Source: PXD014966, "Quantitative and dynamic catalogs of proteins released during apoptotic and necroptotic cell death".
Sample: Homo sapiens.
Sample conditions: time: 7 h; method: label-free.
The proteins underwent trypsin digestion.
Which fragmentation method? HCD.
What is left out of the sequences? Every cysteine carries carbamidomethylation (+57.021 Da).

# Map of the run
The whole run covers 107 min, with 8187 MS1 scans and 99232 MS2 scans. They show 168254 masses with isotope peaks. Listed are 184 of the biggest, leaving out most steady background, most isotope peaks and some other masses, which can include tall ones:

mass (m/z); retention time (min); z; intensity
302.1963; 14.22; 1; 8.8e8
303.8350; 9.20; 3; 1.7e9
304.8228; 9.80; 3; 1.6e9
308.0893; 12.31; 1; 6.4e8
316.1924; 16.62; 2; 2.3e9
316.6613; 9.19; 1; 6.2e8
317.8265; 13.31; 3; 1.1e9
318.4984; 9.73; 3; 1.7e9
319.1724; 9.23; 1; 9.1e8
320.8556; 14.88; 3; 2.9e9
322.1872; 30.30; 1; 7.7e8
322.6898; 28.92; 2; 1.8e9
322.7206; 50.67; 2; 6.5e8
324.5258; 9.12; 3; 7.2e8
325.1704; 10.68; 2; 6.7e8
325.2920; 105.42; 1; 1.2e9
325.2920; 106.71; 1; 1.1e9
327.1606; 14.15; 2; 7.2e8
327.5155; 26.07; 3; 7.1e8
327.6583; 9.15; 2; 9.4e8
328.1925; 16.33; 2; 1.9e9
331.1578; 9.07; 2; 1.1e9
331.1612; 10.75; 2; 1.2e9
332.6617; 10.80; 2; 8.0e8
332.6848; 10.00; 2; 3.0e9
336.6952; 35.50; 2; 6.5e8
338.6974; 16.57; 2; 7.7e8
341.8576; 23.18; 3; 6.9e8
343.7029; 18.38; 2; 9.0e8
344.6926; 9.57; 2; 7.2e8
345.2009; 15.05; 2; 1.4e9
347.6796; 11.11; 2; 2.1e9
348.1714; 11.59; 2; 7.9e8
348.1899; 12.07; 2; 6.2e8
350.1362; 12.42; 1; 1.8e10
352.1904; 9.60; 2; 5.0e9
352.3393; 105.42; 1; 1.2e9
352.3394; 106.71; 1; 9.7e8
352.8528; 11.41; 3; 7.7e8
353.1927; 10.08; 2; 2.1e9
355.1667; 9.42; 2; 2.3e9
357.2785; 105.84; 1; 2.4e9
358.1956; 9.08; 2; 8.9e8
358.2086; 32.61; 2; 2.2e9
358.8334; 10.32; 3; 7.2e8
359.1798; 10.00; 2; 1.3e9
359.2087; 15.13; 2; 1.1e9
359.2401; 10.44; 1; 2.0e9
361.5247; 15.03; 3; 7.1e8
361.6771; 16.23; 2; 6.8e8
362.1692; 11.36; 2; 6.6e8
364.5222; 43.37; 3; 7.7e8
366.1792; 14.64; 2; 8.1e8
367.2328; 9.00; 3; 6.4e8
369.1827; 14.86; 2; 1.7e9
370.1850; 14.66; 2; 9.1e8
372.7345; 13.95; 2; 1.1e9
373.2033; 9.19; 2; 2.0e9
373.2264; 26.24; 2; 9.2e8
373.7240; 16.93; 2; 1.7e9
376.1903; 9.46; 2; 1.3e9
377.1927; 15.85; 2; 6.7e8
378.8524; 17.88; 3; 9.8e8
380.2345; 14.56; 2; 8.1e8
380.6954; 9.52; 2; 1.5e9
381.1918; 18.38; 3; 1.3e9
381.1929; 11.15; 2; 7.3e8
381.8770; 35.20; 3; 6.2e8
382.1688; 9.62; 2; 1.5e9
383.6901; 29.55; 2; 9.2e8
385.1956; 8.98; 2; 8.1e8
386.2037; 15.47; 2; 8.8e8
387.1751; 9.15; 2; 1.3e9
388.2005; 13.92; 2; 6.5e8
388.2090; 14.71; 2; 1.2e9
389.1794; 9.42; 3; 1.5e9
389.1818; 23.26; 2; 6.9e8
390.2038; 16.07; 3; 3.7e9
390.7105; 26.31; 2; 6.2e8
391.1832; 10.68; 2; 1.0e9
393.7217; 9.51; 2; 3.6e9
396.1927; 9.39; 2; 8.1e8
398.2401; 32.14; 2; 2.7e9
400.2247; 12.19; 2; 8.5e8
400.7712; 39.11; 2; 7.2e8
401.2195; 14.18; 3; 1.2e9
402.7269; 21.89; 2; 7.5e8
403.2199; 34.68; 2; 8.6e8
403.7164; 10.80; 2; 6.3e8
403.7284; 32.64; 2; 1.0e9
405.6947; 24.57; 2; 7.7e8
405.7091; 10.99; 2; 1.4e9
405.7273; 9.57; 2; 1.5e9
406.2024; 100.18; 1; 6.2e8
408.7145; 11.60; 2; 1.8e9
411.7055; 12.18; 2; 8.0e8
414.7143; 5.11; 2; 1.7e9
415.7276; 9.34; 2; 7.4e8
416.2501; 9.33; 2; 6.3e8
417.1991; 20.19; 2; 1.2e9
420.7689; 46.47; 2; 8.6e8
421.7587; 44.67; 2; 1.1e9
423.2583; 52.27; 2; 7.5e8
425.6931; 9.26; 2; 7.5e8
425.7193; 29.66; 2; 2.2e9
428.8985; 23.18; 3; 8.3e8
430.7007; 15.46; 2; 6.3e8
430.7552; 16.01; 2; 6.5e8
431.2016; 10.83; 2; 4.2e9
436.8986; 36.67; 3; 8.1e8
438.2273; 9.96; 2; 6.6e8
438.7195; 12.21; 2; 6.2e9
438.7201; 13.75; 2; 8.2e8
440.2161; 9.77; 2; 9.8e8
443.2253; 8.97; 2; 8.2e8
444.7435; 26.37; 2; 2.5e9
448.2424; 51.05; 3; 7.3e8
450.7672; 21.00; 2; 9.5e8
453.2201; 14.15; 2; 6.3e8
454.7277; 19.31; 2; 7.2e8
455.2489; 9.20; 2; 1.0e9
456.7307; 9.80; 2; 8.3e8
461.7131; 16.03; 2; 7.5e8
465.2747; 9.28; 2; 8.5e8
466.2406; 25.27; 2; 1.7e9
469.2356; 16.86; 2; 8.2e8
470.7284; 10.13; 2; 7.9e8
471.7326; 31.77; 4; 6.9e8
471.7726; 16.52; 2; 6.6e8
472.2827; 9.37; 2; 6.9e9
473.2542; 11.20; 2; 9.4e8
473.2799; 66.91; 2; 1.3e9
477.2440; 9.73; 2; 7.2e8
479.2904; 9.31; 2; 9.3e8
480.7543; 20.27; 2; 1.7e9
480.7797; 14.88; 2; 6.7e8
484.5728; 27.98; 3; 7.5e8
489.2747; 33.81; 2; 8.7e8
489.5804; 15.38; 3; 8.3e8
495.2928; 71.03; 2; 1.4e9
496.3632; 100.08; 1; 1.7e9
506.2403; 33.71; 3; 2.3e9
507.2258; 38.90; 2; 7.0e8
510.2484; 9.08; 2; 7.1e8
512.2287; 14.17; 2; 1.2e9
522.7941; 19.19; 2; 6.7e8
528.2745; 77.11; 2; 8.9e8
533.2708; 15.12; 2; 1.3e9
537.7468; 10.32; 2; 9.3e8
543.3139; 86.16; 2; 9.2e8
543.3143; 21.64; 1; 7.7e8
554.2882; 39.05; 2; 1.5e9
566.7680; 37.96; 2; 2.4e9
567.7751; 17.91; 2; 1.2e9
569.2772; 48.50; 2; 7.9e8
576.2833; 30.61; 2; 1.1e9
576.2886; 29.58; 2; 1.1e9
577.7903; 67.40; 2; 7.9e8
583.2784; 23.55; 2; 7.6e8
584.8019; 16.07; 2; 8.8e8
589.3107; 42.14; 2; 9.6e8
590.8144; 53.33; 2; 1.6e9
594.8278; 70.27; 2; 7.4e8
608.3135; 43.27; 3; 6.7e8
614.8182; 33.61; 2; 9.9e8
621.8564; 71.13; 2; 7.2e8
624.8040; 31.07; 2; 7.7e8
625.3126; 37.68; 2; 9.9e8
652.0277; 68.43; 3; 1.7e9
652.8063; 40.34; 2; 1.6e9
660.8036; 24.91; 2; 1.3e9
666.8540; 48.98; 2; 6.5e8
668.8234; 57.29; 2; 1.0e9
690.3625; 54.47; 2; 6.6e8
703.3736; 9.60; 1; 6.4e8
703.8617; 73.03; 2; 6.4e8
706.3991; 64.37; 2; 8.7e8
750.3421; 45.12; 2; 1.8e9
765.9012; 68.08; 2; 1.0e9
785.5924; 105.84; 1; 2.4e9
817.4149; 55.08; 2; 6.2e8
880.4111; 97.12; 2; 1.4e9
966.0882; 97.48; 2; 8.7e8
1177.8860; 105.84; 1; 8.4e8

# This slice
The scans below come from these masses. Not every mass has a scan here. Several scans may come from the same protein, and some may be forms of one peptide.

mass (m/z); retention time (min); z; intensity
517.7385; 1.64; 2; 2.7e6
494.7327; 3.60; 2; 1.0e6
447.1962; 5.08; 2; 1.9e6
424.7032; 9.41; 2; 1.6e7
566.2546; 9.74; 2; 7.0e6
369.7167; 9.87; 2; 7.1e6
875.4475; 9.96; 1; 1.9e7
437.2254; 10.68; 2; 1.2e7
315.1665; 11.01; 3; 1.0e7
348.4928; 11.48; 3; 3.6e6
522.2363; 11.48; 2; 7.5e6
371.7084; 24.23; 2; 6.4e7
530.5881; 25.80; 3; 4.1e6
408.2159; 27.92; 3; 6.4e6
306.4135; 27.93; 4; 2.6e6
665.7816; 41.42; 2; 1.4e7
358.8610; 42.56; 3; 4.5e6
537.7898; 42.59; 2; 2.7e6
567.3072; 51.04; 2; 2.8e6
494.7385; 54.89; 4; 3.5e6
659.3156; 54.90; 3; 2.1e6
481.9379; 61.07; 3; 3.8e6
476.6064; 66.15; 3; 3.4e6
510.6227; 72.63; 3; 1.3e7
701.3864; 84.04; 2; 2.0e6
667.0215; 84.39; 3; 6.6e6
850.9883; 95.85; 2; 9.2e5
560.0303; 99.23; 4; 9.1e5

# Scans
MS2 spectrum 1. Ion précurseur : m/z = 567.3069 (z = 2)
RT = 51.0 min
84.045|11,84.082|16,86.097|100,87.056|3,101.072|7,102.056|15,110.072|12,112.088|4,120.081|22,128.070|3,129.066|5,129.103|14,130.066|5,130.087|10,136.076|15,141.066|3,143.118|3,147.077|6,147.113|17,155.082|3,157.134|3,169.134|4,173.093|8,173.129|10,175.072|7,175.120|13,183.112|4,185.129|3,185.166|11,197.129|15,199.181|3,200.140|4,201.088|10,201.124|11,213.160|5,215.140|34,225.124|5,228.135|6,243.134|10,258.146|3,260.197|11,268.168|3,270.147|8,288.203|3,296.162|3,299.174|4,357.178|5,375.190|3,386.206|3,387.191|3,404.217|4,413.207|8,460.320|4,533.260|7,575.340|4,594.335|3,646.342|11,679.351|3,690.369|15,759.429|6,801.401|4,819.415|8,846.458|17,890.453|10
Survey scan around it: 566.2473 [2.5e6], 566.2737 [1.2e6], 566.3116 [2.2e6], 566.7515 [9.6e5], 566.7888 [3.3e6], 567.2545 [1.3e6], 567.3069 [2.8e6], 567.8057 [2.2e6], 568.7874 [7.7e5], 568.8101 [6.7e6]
Explained peaks:
  147.11 y1 +K
  404.22 y3 +QE
  533.26 y4 +E
  646.34 y5 +L
  759.43 y6 +I
  846.46 y7 +S
  175.07 b2 +SS
  375.19 b4 +IS
  129.10 y1-H2O
  130.09 y1-NH3
  258.15 y2-H2O
  386.21 y3-H2O
  387.19 y3-NH3
  270.15 b3-H2O
  357.18 b4-H2O
  147.08 a2
  84.05 imm E-H2O
  84.08 imm K-NH3
  86.10 imm L/I
  101.07 imm Q
  102.06 imm E
Candidate peptides:
#1 SSISILEQEK	confident
Source protein: Alpha-L-iduronidase (IDUA, P35475)
Likely co-fragmented peptide: ELAEDDSILK/2 at m/z 566.79, with b2 243.13, y2 260.20, y5 575.34, y6 690.37, y7 819.42, y8 890.45

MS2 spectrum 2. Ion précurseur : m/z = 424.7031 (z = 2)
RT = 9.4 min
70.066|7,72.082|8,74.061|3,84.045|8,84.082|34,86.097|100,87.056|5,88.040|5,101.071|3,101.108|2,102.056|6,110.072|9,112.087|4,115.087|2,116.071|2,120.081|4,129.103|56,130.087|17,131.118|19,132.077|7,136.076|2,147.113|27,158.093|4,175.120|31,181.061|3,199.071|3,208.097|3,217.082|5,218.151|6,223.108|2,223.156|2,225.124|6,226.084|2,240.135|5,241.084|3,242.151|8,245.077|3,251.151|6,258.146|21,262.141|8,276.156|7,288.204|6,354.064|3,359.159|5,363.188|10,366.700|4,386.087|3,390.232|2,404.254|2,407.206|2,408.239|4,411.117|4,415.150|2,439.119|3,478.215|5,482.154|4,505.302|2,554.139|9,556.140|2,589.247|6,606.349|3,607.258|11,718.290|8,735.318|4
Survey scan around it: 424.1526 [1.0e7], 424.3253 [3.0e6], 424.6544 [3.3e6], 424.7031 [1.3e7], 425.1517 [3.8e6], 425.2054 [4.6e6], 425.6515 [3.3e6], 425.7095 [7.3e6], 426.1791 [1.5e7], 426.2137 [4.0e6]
Explained peaks:
  147.11 y1 +K
  262.14 y2 +D
  363.19 y3 +T
  478.22 y4 +D
  607.26 y5 +E
  735.32 y6 +Q
  242.15 b2 +LQ
  129.10 y1-H2O
  130.09 y1-NH3
  589.25 y5-H2O
  718.29 y6-NH3
  359.16 y6-H2O++
  225.12 b2-NH3
  74.06 imm T
  84.05 imm E-H2O
  84.08 imm K-NH3
  86.10 imm L/I
  88.04 imm D
  101.07 imm Q
  101.11 imm K
  102.06 imm E
Candidate peptides:
#1 LQEDTDK	confident
Source protein: Nucleoprotein TPR (TPR, P12270)

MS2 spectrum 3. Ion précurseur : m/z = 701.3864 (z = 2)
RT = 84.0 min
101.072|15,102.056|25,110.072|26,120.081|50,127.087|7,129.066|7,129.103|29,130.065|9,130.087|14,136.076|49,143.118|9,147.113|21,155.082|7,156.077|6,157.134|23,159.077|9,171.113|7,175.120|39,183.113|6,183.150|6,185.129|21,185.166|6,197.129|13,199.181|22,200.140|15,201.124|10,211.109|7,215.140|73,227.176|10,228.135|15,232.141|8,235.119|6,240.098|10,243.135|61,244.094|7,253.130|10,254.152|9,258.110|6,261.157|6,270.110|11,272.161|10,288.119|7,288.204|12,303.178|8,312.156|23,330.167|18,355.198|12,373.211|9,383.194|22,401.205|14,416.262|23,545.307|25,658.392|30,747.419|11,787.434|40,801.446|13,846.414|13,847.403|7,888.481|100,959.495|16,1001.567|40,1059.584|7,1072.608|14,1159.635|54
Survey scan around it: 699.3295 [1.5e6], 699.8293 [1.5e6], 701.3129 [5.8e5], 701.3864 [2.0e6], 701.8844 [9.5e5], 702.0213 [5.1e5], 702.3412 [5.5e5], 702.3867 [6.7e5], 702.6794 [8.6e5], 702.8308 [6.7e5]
Explained peaks:
  175.12 y1 +R
  288.20 y2 +L
  416.26 y3 +Q
  545.31 y4 +E
  658.39 y5 +L
  787.43 y6 +E
  888.48 y7 +T
  1001.57 y8 +L
  1072.61 y9 +A
  1159.64 y10 +S
  243.14 b2 +LE
  330.17 b3 +S
  401.21 b4 +A
  312.16 b3-H2O
  383.19 b4-H2O
  215.14 a2
  373.21 a4
  157.13 internal AL-CO
  159.08 internal SA
  185.13 internal AL
  240.10 internal EQ-H2O
  254.15 internal SAL-H2O
  258.11 internal EQ
  270.11 internal ESA-H2O
  272.16 internal SAL
  288.12 internal ESA
  101.07 imm Q
  102.06 imm E
Candidate peptides:
#1 LESALTELEQLR	confident
Source protein: Nucleoprotein TPR (TPR, P12270)

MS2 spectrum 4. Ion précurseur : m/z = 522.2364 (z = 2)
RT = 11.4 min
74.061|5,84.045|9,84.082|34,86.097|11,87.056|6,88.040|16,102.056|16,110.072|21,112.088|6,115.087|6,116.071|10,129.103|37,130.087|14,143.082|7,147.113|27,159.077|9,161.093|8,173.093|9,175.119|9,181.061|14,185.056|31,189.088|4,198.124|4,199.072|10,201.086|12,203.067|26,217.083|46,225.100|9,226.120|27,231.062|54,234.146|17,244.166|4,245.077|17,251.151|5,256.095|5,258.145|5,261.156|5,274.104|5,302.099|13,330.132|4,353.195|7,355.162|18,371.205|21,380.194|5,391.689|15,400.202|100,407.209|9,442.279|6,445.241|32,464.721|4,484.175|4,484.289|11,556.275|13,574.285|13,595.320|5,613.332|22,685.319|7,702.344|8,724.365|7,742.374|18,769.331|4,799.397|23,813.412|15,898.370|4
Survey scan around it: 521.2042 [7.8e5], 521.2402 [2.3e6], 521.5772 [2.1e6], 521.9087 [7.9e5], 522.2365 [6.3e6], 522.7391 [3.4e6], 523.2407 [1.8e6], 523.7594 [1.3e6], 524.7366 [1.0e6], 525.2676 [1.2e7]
Explained peaks:
  147.11 y1 +K
  261.16 y2 +N
  445.24 y4 +PS
  574.29 y5 +E
  702.34 y6 +Q
  799.40 y7 +P
  400.20 y7++
  464.72 y8++ +E
  245.08 b2 +DE
  129.10 y1-H2O
  130.09 y1-NH3
  556.28 y5-H2O
  685.32 y6-NH3
  391.69 y7-NH3++
  88.04 a1
  217.08 a2
  355.16 internal EPQ
  84.05 imm E-H2O
  84.08 imm K-NH3
  87.06 imm N
  102.06 imm E
Candidate peptides:
#1 DEPQEPSNK	confident
Source protein: Nucleoprotein TPR (TPR, P12270)

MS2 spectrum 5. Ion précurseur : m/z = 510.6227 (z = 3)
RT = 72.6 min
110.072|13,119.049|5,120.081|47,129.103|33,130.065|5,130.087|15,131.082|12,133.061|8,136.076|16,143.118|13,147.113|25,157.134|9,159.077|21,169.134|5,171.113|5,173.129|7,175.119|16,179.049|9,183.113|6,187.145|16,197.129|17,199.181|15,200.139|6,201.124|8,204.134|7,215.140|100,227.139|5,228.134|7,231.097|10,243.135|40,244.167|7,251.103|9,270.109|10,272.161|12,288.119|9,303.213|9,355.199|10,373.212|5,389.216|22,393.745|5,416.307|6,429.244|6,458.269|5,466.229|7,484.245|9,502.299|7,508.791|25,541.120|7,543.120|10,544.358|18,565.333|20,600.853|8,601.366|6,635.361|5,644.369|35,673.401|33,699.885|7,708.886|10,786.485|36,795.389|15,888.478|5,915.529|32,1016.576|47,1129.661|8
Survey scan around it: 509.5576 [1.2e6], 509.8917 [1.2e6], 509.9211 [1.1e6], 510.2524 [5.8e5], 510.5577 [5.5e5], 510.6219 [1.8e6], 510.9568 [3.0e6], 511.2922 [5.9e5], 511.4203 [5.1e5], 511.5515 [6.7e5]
Relative to scan 3, this peptide measures about 128.09 Da heavier. Recurring here: that scan's b2. Shifted by that mass: that scan's y1 to 303.21 (y2 here), y3 to 544.36 (y4 here), y4 to 673.40 (y5 here), y5 to 786.49 (y6 here), y6 to 915.53 (y7 here).
Explained peaks:
  147.11 y1 +K
  303.21 y2 +R
  544.36 y4 +QL
  673.40 y5 +E
  786.49 y6 +L
  393.75 y6++
  915.53 y7 +E
  458.27 y7++
  1016.58 y8 +T
  508.79 y8++
  1129.66 y9 +L
  565.33 y9++
  600.85 y10++ +A
  644.37 y11++ +S
  708.89 y12++ +E
  243.14 b2 +LE
  129.10 y1-H2O
  130.09 y1-NH3
  200.14 y3-NH3++
  635.36 y11-H2O++
  699.89 y12-H2O++
  215.14 a2
  131.08 internal SA-CO
  159.08 internal SA
  231.10 internal TE
  270.11 internal ESA-H2O
  272.16 internal SAL
  288.12 internal ESA
  373.21 internal SALT
Candidate peptides:
#1 LESALTELEQLRK	confident
Source protein: Nucleoprotein TPR (TPR, P12270)

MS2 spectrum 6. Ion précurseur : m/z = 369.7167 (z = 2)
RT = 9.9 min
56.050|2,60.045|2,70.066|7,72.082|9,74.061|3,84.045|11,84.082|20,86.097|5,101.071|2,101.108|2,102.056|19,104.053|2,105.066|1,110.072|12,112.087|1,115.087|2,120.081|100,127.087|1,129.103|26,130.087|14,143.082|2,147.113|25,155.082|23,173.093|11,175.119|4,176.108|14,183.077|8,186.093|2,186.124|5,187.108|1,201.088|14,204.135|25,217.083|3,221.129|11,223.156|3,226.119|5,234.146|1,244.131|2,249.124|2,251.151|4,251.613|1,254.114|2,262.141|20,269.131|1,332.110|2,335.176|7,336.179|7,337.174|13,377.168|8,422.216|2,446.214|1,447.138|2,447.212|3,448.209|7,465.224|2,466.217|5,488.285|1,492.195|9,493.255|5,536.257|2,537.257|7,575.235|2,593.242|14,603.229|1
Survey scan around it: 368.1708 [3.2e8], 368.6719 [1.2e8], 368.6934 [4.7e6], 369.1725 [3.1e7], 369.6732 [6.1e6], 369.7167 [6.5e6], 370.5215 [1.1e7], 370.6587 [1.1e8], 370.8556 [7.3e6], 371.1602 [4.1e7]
Explained peaks:
  147.11 y1 +K
  488.29 y5
  251.15 b2 +HL
  422.22 b4 +GN
  493.26 b5 +A
  129.10 y1-H2O
  130.09 y1-NH3
  223.16 a2
  72.08 imm V
  84.08 imm K-NH3
  86.10 imm L/I
  101.11 imm K
  110.07 imm H
Candidate peptides:
#1 HLGNAVK	fairly confident
Source protein: tRNA (guanine(27)-N(2))-dimethyltransferase (TRMT1L, Q7Z2T5)

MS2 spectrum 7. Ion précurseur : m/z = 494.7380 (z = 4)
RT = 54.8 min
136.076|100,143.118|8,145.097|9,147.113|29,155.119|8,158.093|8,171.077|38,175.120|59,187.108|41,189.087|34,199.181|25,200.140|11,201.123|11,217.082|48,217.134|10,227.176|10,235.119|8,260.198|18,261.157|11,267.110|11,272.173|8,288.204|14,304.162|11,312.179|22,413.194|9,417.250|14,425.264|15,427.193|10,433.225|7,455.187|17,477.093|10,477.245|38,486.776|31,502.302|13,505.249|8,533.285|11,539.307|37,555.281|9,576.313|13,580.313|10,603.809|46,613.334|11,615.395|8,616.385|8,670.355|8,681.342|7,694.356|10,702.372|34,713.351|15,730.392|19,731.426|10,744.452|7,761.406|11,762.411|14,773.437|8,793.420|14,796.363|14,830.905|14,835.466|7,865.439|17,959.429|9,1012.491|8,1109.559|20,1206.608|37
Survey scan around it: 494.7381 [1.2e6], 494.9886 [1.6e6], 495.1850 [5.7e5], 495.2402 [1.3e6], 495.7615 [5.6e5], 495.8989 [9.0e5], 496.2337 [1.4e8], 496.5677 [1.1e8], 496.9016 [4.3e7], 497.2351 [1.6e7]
Explained peaks:
  175.12 y1 +R
  312.18 y2 +H
  425.26 y3 +I
  539.31 y4 +N
  702.37 y5 +Y
  865.44 y6 +Y
  433.23 y6++
  1109.56 y8 +PF
  555.28 y8++
  1206.61 y9 +P
  603.81 y9++
  830.91 y13++
  217.08 b2 +TD
  158.09 y1-NH3
  189.09 a2
  187.11 internal VS
  235.12 internal HP
  267.11 internal EH
  455.19 internal STEH
  505.25 internal PPFY
  136.08 imm Y
Candidate peptides:
#1 TDVSTEHPPFYYNIHR	confident
Source protein: tRNA (guanine(27)-N(2))-dimethyltransferase (TRMT1L, Q7Z2T5)

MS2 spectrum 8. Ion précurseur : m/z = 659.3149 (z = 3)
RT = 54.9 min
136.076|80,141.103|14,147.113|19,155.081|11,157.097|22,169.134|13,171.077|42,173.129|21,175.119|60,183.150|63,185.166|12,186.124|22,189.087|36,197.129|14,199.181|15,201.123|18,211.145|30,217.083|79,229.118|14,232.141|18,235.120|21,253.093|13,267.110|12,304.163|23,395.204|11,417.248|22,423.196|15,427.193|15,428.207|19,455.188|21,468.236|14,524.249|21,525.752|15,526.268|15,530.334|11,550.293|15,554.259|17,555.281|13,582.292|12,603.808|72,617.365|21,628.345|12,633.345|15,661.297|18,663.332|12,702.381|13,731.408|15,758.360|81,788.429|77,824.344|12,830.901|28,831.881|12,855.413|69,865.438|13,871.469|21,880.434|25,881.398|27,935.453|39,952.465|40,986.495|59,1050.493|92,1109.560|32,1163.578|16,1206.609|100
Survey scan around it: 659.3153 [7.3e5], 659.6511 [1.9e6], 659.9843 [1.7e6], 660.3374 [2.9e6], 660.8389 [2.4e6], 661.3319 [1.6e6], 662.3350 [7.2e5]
The same neutral mass as scan 7, in a different charge state and at about the same time. The peaks in common include that scan's b2, y1, y6, y8, y8++, y9, y9++ and y13++.
Explained peaks:
  175.12 y1 +R
  865.44 y6
  1109.56 y8 +PF
  555.28 y8++
  1206.61 y9 +P
  603.81 y9++
  830.90 y13++
  880.43 y14++ +V
  217.08 b2 +TD
  189.09 a2
  455.19 internal STEH
  554.26 internal YYNI
  136.08 imm Y
Candidate peptides:
#1 TDVSTEHPPFYYNIHR	fairly confident
Source protein: tRNA (guanine(27)-N(2))-dimethyltransferase (TRMT1L, Q7Z2T5)

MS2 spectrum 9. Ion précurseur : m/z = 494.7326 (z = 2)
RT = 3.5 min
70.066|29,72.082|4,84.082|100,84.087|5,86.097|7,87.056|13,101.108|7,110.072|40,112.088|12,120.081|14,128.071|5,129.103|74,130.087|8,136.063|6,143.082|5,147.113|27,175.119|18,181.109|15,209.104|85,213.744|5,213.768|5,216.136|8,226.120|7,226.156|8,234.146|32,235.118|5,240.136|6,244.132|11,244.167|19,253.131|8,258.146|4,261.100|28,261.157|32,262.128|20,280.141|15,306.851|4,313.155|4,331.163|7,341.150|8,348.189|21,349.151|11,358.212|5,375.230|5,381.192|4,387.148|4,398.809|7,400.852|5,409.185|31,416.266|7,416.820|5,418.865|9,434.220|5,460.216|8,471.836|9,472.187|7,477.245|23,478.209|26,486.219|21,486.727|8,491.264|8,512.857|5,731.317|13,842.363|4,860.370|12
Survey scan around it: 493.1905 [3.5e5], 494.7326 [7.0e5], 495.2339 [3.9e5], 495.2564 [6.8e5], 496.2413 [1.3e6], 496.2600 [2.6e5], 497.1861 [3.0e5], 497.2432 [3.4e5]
Explained peaks:
  147.11 y1 +K
  244.17 y2 +P
  358.21 y3 +N
  731.32 y6 +EED
  860.37 y7 +E
  258.15 b2 +KE
  842.36 b7
  129.10 y1-H2O
  130.09 y1-NH3
  226.16 y2-H2O
  240.14 b2-H2O
  101.11 a1
  486.22 precursor-NH3++
  70.07 imm P
  84.08 imm K-NH3
  87.06 imm N
Candidate peptides:
#1 KEEEDNPK	confident
Source protein: Cleavage and polyadenylation specificity factor subunit 1 (CPSF1, Q10570)

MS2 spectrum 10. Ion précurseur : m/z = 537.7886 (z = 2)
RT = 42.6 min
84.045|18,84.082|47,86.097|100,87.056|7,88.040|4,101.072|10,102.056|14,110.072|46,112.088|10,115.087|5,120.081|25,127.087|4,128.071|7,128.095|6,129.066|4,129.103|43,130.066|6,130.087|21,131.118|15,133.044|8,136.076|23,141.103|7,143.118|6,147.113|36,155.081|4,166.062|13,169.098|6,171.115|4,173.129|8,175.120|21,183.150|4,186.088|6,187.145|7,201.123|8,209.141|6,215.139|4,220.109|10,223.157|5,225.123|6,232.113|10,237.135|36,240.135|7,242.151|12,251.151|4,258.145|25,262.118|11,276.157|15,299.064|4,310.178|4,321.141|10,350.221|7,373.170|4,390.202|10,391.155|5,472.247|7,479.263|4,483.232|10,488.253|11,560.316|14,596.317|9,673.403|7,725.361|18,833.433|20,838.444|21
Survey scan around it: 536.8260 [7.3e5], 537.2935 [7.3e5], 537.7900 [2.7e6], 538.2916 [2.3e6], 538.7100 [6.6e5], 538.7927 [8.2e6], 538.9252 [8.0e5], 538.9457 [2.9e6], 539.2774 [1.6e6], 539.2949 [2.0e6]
Explained peaks:
  175.12 y1 +R
  560.32 y5
  673.40 y6 +L
  833.43 y7 +C
  242.15 b2 +LQ
  472.25 y8-H2O++
  225.12 b2-NH3
  84.05 imm Q-NH3
  86.10 imm L/I
  101.07 imm Q
  112.09 imm R-NH3
  133.04 imm C(cam)
Candidate peptides:
#1 LQCLGLQSR	fairly confident
Source protein: Proteasomal ATPase-associated factor 1 (PAAF1, Q9BRP4)

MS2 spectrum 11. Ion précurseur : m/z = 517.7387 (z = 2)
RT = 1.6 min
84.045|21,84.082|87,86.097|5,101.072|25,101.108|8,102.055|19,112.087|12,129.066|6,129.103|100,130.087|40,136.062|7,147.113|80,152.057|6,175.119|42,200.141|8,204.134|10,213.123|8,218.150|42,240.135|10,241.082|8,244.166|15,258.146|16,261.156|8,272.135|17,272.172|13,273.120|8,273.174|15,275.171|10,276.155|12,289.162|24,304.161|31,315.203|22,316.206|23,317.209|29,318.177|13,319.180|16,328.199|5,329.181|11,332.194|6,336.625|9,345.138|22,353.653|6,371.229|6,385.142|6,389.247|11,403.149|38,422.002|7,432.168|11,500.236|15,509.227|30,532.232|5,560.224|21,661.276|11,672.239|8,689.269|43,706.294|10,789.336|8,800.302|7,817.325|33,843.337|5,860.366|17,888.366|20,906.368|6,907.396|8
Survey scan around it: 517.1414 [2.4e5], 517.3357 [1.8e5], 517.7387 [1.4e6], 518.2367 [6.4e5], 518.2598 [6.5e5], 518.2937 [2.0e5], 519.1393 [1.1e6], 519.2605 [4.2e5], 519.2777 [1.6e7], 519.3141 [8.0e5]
Explained peaks:
  147.11 y1 +K
  218.15 y2 +A
  272.14 b2 +RD
  432.17 b3 +C
  560.22 b4 +Q
  689.27 b5 +E
  345.14 b5++
  817.33 b6 +Q
  888.37 b7 +A
  129.10 y1-H2O
  130.09 y1-NH3
  200.14 y2-H2O
  328.20 y3-H2O
  329.18 y3-NH3
  860.37 y7-H2O
  672.24 b5-NH3
  336.63 b5-NH3++
  800.30 b6-NH3
  532.23 a4
  661.28 a5
  789.34 a6
  509.23 precursor-NH3++
  84.05 imm E-H2O
  84.08 imm K-NH3
  101.07 imm Q
  101.11 imm K
  102.06 imm E
  112.09 imm R-NH3
Candidate peptides:
#1 RDCQEQAK	confident
Source protein: Nucleoprotein TPR (TPR, P12270)

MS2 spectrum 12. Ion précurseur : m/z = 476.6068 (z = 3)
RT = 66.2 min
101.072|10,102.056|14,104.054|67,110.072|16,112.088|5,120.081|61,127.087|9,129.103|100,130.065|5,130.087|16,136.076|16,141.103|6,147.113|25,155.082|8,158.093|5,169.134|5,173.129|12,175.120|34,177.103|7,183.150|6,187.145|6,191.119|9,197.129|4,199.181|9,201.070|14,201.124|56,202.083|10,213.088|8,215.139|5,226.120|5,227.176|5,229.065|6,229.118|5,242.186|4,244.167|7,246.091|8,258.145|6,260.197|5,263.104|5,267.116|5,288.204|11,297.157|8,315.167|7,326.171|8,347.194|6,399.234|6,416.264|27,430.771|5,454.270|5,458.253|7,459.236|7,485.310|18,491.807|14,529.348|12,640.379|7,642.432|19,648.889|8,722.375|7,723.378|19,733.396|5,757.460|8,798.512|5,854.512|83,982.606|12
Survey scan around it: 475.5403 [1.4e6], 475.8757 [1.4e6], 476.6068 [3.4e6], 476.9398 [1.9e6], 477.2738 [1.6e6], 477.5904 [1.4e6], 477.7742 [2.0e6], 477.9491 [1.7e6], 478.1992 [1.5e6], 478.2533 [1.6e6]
Explained peaks:
  175.12 y1 +R
  288.20 y2 +L
  416.26 y3 +Q
  529.35 y4 +I
  642.43 y5 +L
  757.46 y6 +D
  854.51 y7 +P
  982.61 y8 +K
  491.81 y8++
  648.89 y11++ +NSI
  246.09 b2 +MN
  158.09 y1-NH3
  399.23 y3-NH3
  640.38 y11-NH3++
  229.07 b2-NH3
  297.16 internal NSI-H2O
  315.17 internal NSI
  326.17 internal PDL
  454.27 internal IKPD
  101.07 imm Q
  104.05 imm M
  112.09 imm R-NH3
Candidate peptides:
#1 MNSIKPDLIQLR	confident
Source protein: Phosphatidylinositol 3-kinase regulatory subunit alpha (PIK3R1, P27986) (or a close relative)

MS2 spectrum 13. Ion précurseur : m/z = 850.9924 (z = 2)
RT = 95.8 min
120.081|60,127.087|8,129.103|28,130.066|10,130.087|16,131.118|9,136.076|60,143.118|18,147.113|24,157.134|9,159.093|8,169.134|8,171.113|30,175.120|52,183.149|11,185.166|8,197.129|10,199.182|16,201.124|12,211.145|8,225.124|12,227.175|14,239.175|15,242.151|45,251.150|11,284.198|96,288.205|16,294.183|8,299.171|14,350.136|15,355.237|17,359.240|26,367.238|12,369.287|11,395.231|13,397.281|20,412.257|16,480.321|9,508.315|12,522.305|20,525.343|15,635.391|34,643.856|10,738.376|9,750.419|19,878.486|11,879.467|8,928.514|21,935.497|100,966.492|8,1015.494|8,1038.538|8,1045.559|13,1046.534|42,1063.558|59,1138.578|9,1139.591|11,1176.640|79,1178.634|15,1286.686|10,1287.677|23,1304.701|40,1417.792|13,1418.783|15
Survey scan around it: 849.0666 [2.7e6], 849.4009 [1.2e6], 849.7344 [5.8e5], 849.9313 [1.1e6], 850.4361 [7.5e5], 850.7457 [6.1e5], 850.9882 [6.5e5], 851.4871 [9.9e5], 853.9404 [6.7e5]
Explained peaks:
  175.12 y1 +R
  288.21 y2 +I
  359.24 y3 +A
  522.31 y4 +Y
  635.39 y5 +L
  750.42 y6 +D
  878.49 y7 +Q
  935.50 y8 +G
  1063.56 y9 +Q
  1176.64 y10 +L
  1304.70 y11 +Q
  1417.79 y12 +L
  171.11 b2 +GL
  284.20 b3 +I
  397.28 b4 +L
  525.34 b5 +Q
  1046.53 y9-NH3
  1286.69 y11-H2O
  1287.68 y11-NH3
  643.86 y11-H2O++
  508.32 b5-NH3
  143.12 a2
  369.29 a4
  199.18 internal LI-CO
  227.18 internal LI
  242.15 internal LQ
  299.17 internal LQG
  355.24 internal ILQ
  136.08 imm Y
Candidate peptides:
#1 GLILQLQGQDLYAIR	confident
Source protein: Interferon regulatory factor 5 (IRF5, Q13568)

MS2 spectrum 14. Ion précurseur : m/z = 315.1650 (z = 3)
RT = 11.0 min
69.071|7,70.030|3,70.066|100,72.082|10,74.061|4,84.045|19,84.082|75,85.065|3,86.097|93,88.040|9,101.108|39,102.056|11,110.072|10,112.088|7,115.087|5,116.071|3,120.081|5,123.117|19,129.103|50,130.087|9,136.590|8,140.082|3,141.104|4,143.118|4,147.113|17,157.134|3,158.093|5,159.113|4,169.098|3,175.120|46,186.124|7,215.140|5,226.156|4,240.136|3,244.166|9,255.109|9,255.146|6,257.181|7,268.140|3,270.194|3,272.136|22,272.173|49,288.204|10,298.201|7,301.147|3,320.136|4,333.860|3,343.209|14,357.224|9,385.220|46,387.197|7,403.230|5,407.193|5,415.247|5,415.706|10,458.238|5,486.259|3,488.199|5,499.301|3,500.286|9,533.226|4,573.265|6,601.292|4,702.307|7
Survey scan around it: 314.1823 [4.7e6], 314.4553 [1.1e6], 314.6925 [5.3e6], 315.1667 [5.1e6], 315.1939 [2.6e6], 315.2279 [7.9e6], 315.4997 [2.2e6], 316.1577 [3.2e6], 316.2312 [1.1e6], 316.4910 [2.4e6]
Explained peaks:
  175.12 y1 +R
  272.17 y2 +P
  136.59 y2++
  343.21 y3 +A
  458.24 y4 +D
  573.27 y5 +D
  702.31 y6 +E
  415.71 y7++ +K
  486.26 b4
  601.29 b5 +D
  301.15 b5++
  158.09 y1-NH3
  255.15 y2-NH3
  407.19 y7-NH3++
  141.10 internal AP-CO
  169.10 internal AP
  488.20 internal KEDD
  70.07 imm P
  84.05 imm E-H2O
  84.08 imm K-NH3
  86.10 imm L/I
  88.04 imm D
  101.11 imm K
  102.06 imm E
  112.09 imm R-NH3
Candidate peptides:
#1 IKEDDAPR	confident
Source protein: Transcriptional repressor protein YY1 (YY1, P25490)

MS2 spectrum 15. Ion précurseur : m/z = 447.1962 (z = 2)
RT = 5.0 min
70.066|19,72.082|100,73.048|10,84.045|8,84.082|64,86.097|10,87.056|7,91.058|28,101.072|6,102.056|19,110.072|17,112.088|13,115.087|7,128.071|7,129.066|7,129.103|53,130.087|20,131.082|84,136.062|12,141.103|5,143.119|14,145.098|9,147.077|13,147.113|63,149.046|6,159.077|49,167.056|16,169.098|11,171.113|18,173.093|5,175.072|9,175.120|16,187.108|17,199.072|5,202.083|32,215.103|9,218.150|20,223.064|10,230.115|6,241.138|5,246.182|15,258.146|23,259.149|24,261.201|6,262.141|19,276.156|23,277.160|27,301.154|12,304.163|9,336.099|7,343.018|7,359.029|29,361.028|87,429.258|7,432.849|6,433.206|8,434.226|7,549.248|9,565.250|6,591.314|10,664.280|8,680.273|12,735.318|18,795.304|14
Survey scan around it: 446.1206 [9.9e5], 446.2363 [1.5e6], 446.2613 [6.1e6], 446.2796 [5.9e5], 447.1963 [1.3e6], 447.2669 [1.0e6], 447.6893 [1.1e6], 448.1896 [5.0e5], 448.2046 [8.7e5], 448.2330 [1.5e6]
Explained peaks:
  147.11 y1 +K
  218.15 y2 +A
  434.23 y4 +SE
  549.25 y5 +D
  664.28 y6 +D
  735.32 y7 +A
  159.08 b2 +SA
  230.12 b3 +A
  129.10 y1-H2O
  130.09 y1-NH3
  131.08 a2
  84.05 imm E-H2O
  84.08 imm K-NH3
  102.06 imm E
Candidate peptides:
#1 SAADDSEAK	confident
Source protein: Nucleoprotein TPR (TPR, P12270)

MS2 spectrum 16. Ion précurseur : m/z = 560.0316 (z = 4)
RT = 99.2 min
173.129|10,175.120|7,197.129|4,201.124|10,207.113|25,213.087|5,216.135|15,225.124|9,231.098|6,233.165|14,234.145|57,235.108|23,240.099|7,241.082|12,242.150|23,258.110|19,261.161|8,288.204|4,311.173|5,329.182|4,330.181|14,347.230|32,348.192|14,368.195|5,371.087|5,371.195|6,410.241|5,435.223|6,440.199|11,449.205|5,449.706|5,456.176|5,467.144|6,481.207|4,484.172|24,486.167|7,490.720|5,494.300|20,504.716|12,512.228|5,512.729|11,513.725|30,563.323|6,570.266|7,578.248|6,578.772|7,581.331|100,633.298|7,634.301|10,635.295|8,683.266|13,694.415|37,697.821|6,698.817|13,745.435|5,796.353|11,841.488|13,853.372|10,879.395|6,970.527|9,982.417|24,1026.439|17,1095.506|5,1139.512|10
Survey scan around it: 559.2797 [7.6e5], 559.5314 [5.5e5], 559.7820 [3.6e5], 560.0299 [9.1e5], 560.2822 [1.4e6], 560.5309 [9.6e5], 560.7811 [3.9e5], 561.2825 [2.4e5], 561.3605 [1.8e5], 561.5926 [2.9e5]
Explained peaks: none made
Candidate peptides: no peptide assigned

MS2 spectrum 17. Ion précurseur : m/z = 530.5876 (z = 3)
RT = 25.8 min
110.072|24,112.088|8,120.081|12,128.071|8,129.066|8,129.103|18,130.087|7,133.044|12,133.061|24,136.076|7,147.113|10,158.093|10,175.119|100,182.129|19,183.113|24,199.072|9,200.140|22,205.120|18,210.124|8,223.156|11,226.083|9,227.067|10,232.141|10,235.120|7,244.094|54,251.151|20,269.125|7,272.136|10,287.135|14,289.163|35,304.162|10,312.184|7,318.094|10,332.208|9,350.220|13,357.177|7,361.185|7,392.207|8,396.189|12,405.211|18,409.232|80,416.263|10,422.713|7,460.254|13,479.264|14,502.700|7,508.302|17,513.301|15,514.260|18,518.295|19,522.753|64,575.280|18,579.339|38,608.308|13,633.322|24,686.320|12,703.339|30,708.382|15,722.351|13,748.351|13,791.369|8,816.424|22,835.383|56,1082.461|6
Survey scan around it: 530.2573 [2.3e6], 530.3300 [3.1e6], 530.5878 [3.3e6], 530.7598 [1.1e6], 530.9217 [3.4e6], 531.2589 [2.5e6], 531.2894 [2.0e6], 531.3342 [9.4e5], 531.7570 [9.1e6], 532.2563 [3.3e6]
Explained peaks:
  175.12 y1 +R
  409.23 y3 +PH
  205.12 y3++
  508.30 y4 +V
  579.34 y5 +A
  708.38 y6 +E
  251.15 b2 +HL
  350.22 b3 +V
  479.26 b4 +E
  608.31 b5 +E
  722.35 b6 +N
  1082.46 b9 +CEA
  158.09 y1-NH3
  392.21 y3-NH3
  332.21 b3-H2O
  223.16 a2
  110.07 imm H
  112.09 imm R-NH3
  133.04 imm C(cam)
Candidate peptides:
#1 HLVEENCEAVPHR	confident
Source protein: Protein arginine N-methyltransferase 7 (PRMT7, Q9NVM4)

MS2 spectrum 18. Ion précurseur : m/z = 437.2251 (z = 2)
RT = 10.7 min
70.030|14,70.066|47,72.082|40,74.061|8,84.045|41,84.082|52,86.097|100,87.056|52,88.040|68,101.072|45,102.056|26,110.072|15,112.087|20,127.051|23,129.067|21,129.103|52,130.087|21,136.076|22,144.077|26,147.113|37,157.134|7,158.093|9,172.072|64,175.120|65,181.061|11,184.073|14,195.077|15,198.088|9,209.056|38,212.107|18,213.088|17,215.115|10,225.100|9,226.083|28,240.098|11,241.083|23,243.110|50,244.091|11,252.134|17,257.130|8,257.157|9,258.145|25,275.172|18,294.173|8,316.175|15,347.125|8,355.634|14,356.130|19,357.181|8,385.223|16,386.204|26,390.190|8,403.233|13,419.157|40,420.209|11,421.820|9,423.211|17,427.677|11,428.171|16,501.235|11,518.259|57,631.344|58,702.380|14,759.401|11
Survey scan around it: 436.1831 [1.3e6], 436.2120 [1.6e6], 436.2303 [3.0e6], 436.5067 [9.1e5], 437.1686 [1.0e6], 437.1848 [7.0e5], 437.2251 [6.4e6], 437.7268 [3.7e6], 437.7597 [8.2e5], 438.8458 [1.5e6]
Explained peaks:
  147.11 y1 +K
  275.17 y2 +Q
  403.23 y3 +Q
  518.26 y4 +D
  631.34 y5 +L
  316.18 y5++
  702.38 y6 +A
  759.40 y7 +G
  172.07 b2 +NG
  243.11 b3 +A
  129.10 y1-H2O
  130.09 y1-NH3
  258.15 y2-NH3
  385.22 y3-H2O
  386.20 y3-NH3
  501.24 y4-NH3
  225.10 b3-H2O
  226.08 b3-NH3
  87.06 a1
  144.08 a2
  215.12 a3
  129.07 internal GA
  357.18 internal LDQ
  84.05 imm Q-NH3
  84.08 imm K-NH3
  86.10 imm L/I
  88.04 imm D
  101.07 imm Q
Candidate peptides:
#1 NGALDQQK	confident
Source protein: Nucleoprotein TPR (TPR, P12270)

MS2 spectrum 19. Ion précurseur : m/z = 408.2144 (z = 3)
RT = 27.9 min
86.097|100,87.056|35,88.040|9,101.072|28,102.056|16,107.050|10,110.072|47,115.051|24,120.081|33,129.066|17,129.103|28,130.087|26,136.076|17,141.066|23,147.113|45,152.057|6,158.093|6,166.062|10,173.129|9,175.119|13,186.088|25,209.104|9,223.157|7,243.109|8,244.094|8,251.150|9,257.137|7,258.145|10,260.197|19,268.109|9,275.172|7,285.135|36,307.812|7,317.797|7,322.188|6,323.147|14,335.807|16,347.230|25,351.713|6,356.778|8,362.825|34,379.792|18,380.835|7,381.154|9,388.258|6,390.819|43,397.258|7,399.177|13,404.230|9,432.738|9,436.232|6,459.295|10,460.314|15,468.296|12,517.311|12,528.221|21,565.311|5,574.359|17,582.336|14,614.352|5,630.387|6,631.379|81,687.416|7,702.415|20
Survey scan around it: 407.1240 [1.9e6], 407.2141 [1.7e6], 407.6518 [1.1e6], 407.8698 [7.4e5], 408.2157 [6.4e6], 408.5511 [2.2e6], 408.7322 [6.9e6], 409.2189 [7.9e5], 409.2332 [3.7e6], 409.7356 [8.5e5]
Explained peaks:
  147.11 y1 +K
  260.20 y2 +I
  397.26 y3 +H
  468.30 y4 +A
  582.34 y5 +N
  285.14 b2 +FH
  399.18 b3 +N
  528.22 b4 +E
  129.10 y1-H2O
  130.09 y1-NH3
  565.31 y5-NH3
  257.14 a2
  322.19 internal AHI
  323.15 internal NAH
  381.15 internal HNE
  436.23 internal LNAH
  86.10 imm L/I
  87.06 imm N
  102.06 imm E
  110.07 imm H
  120.08 imm F
Candidate peptides:
#1 FHNELNAHIK	confident
Source protein: Nucleoprotein TPR (TPR, P12270)
Likely co-fragmented peptide: GGAGNISLK/2 at m/z 408.73, with b2 115.05, b3 186.09, b4 243.11, y3 347.23, y4 460.31, y5 574.36, y6 631.38, y7 702.42

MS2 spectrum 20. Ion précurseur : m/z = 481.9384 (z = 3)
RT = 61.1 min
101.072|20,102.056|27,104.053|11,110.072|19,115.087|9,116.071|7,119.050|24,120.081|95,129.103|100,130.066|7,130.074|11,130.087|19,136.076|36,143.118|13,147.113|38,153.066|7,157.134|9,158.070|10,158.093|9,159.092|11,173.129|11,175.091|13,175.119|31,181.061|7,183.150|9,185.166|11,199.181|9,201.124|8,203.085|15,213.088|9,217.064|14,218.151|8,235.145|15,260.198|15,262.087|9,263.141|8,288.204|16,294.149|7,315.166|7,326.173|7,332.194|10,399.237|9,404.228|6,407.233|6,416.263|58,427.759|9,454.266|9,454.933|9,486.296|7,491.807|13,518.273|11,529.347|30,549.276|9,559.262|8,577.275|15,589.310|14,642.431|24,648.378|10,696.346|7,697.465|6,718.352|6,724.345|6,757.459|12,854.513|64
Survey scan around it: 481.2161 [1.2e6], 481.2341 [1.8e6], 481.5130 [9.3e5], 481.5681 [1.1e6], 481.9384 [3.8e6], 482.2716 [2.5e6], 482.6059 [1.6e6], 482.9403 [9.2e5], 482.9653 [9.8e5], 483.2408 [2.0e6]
Compared with scan 12, this peptide measures about 15.99 Da heavier. The peaks in common include scan 12's y1, y2, y3, y4, y5, y6, y7 and y8++. Moved by the same mass: scan 12's b2 to 262.09.
Explained peaks:
  175.12 y1 +R
  288.20 y2 +L
  416.26 y3 +Q
  529.35 y4 +I
  642.43 y5 +L
  757.46 y6 +D
  854.51 y7 +P
  427.76 y7++
  491.81 y8++ +K
  262.09 b2 +M[Oxidation]N
  158.09 y1-NH3
  399.24 y3-NH3
  315.17 internal NSI
  326.17 internal PDL
  454.27 internal IKPD
  101.07 imm Q
  104.05 imm M
Candidate peptides:
#1 M[Oxidation]NSIKPDLIQLR	confident
Source protein: Phosphatidylinositol 3-kinase regulatory subunit alpha (PIK3R1, P27986) (or a close relative)

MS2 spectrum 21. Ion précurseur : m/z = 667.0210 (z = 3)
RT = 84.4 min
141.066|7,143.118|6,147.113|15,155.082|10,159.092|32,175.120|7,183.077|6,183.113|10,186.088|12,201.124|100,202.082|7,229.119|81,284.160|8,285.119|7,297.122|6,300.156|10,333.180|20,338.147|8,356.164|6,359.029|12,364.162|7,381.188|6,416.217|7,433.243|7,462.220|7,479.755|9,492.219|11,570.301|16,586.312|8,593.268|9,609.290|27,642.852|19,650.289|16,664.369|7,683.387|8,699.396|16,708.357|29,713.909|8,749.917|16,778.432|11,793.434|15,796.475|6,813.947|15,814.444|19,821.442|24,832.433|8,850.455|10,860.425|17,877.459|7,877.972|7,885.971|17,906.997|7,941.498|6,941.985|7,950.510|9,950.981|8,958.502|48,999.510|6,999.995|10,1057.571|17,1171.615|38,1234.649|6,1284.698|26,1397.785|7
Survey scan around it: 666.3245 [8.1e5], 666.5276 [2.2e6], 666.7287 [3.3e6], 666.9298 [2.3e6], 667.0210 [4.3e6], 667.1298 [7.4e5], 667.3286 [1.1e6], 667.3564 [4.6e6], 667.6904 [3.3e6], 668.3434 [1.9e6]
Explained peaks:
  147.11 y1 +K
  333.18 y3 +GE
  462.22 y4 +E
  609.29 y5 +F
  708.36 y6 +V
  821.44 y7 +I
  958.50 y8 +H
  479.76 y8++
  1057.57 y9 +V
  1171.62 y10 +N
  586.31 y10++
  1284.70 y11 +L
  642.85 y11++
  1397.79 y12 +L
  699.40 y12++
  749.92 y13++ +T
  793.43 y14++ +S
  850.46 y15++ +N
  885.97 y16++ +A
  229.12 b2 +VE
  300.16 b3 +A
  877.46 y16-NH3++
  941.50 y17-H2O++
  941.99 y17-NH3++
  201.12 a2
  186.09 internal AN
  202.08 internal NS
  416.22 internal NSTL
Candidate peptides:
#1 VEANSTLLNVHIVFEGEK	confident
Source protein: Cysteine and histidine-rich domain-containing protein 1 (CHORDC1, Q9UHD1)

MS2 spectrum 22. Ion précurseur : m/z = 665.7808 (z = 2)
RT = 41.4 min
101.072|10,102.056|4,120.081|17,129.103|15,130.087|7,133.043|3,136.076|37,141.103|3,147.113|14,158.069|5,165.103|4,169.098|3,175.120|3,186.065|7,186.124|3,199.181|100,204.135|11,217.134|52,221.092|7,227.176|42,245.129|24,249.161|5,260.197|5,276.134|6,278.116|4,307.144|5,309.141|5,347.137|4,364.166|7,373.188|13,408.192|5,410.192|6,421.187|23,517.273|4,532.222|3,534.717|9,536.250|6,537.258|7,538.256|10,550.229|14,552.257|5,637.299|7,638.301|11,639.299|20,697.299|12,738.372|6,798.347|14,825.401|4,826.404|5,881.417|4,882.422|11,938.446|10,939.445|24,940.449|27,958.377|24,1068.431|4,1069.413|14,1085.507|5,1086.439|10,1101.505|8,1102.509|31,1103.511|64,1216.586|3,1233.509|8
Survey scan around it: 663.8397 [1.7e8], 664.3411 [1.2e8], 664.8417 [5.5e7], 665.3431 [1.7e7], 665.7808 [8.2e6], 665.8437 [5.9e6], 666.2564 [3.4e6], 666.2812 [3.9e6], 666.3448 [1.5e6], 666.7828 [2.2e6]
Explained peaks:
  147.11 y1 +K
  204.14 y2 +G
  364.17 y3 +C
  421.19 y4 +G
  550.23 y5 +E
  697.30 y6 +F
  798.35 y7 +T
  958.38 y8 +C
  1086.44 y9 +Q
  1233.51 y10 +F
  245.13 b2 +PF
  373.19 b3 +Q
  129.10 y1-H2O
  130.09 y1-NH3
  186.12 y2-H2O
  347.14 y3-NH3
  532.22 y5-H2O
  1068.43 y9-H2O
  1069.41 y9-NH3
  534.72 y9-H2O++
  217.13 a2
  101.07 imm Q
  102.06 imm E
  120.08 imm F
  133.04 imm C(cam)
Candidate peptides:
#1 PFQCTFEGCGK	confident
Source protein: Transcriptional repressor protein YY1 (YY1, P25490) (or a close relative)

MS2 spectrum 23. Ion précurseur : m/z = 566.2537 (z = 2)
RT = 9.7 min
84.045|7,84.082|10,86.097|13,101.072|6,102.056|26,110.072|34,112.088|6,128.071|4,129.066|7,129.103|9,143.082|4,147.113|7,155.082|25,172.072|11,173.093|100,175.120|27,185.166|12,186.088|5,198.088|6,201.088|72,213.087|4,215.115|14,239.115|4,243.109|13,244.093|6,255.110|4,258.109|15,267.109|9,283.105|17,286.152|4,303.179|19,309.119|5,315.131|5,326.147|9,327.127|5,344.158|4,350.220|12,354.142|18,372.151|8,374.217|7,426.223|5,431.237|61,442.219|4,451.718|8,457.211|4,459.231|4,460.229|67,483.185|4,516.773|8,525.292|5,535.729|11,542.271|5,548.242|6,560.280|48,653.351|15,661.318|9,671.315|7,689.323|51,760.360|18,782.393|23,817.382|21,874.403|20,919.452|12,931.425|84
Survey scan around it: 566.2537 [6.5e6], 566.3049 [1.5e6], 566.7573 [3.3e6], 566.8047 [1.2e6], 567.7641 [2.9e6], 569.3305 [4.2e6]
Explained peaks:
  175.12 y1 +R
  303.18 y3 +GA
  374.22 y4 +A
  431.24 y5 +G
  560.28 y6 +E
  689.32 y7 +E
  760.36 y8 +A
  817.38 y9 +G
  874.40 y10 +G
  931.43 y11 +G
  201.09 b2 +AE
  258.11 b3 +G
  315.13 b4 +G
  372.15 b5 +G
  286.15 y3-NH3
  542.27 y6-H2O
  671.32 y7-H2O
  457.21 y11-H2O++
  354.14 b5-H2O
  173.09 a2
  344.16 a5
  101.07 internal GA-CO
  129.07 internal GA
  172.07 internal GGG
  186.09 internal GGA
  243.11 internal GGGA
  244.09 internal EGG
  84.05 imm E-H2O
  102.06 imm E
  112.09 imm R-NH3
Candidate peptides:
#1 AEGGGAEEGAGAR	confident
Source protein: Cleavage and polyadenylation specificity factor subunit 1 (CPSF1, Q10570)

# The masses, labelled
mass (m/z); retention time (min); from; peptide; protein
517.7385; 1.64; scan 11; RDCQEQAK; TPR
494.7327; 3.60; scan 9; KEEEDNPK; CPSF1
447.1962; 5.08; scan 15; SAADDSEAK; TPR
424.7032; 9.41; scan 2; LQEDTDK; TPR
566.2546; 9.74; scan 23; AEGGGAEEGAGAR; CPSF1
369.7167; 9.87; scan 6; HLGNAVK; TRMT1L
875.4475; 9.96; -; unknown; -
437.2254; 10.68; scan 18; NGALDQQK; TPR
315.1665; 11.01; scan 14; IKEDDAPR; YY1
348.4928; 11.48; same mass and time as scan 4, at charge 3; DEPQEPSNK; TPR
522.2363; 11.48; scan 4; DEPQEPSNK; TPR
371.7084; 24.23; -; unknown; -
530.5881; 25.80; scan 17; HLVEENCEAVPHR; PRMT7
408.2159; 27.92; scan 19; FHNELNAHIK; TPR
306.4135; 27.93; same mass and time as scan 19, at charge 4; FHNELNAHIK; TPR
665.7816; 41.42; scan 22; PFQCTFEGCGK; YY1 (or a close relative)
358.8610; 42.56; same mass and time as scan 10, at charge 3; LQCLGLQSR; PAAF1
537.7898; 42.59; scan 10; LQCLGLQSR; PAAF1
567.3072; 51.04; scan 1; SSISILEQEK; IDUA
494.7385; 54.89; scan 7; TDVSTEHPPFYYNIHR; TRMT1L
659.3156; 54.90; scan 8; TDVSTEHPPFYYNIHR; TRMT1L
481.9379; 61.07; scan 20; M[Oxidation]NSIKPDLIQLR; PIK3R1 (or a close relative)
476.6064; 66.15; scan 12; MNSIKPDLIQLR; PIK3R1 (or a close relative)
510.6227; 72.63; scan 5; LESALTELEQLRK; TPR
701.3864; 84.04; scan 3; LESALTELEQLR; TPR
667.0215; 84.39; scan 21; VEANSTLLNVHIVFEGEK; CHORDC1
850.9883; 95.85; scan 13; GLILQLQGQDLYAIR; IRF5
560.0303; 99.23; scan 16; unknown; -

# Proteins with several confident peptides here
- Scans 2, 3, 4, 5, 11, 15, 18 and 19: 8 peptides of Nucleoprotein TPR (TPR, P12270). These scans cover residues 275-284, 291-299, 468-474, 583-595, 1066-1073, 1585-1592 and 1629-1637 of its 2363 residues.
- Scans 6, 7 and 8: 2 peptides of tRNA (guanine(27)-N(2))-dimethyltransferase (TRMT1L, Q7Z2T5). These scans cover residues 296-302 and 625-640 of its 733 residues.
- Scans 9 and 23: 2 peptides of Cleavage and polyadenylation specificity factor subunit 1 (CPSF1, Q10570). These scans cover residues 544-551 and 913-925 of its 1443 residues.
- Scans 14 and 22: 2 peptides of Transcriptional repressor protein YY1 (YY1, P25490). These scans cover residues 287-294 and 352-362 of its 414 residues. 1 of the peptides could also come from a close relative.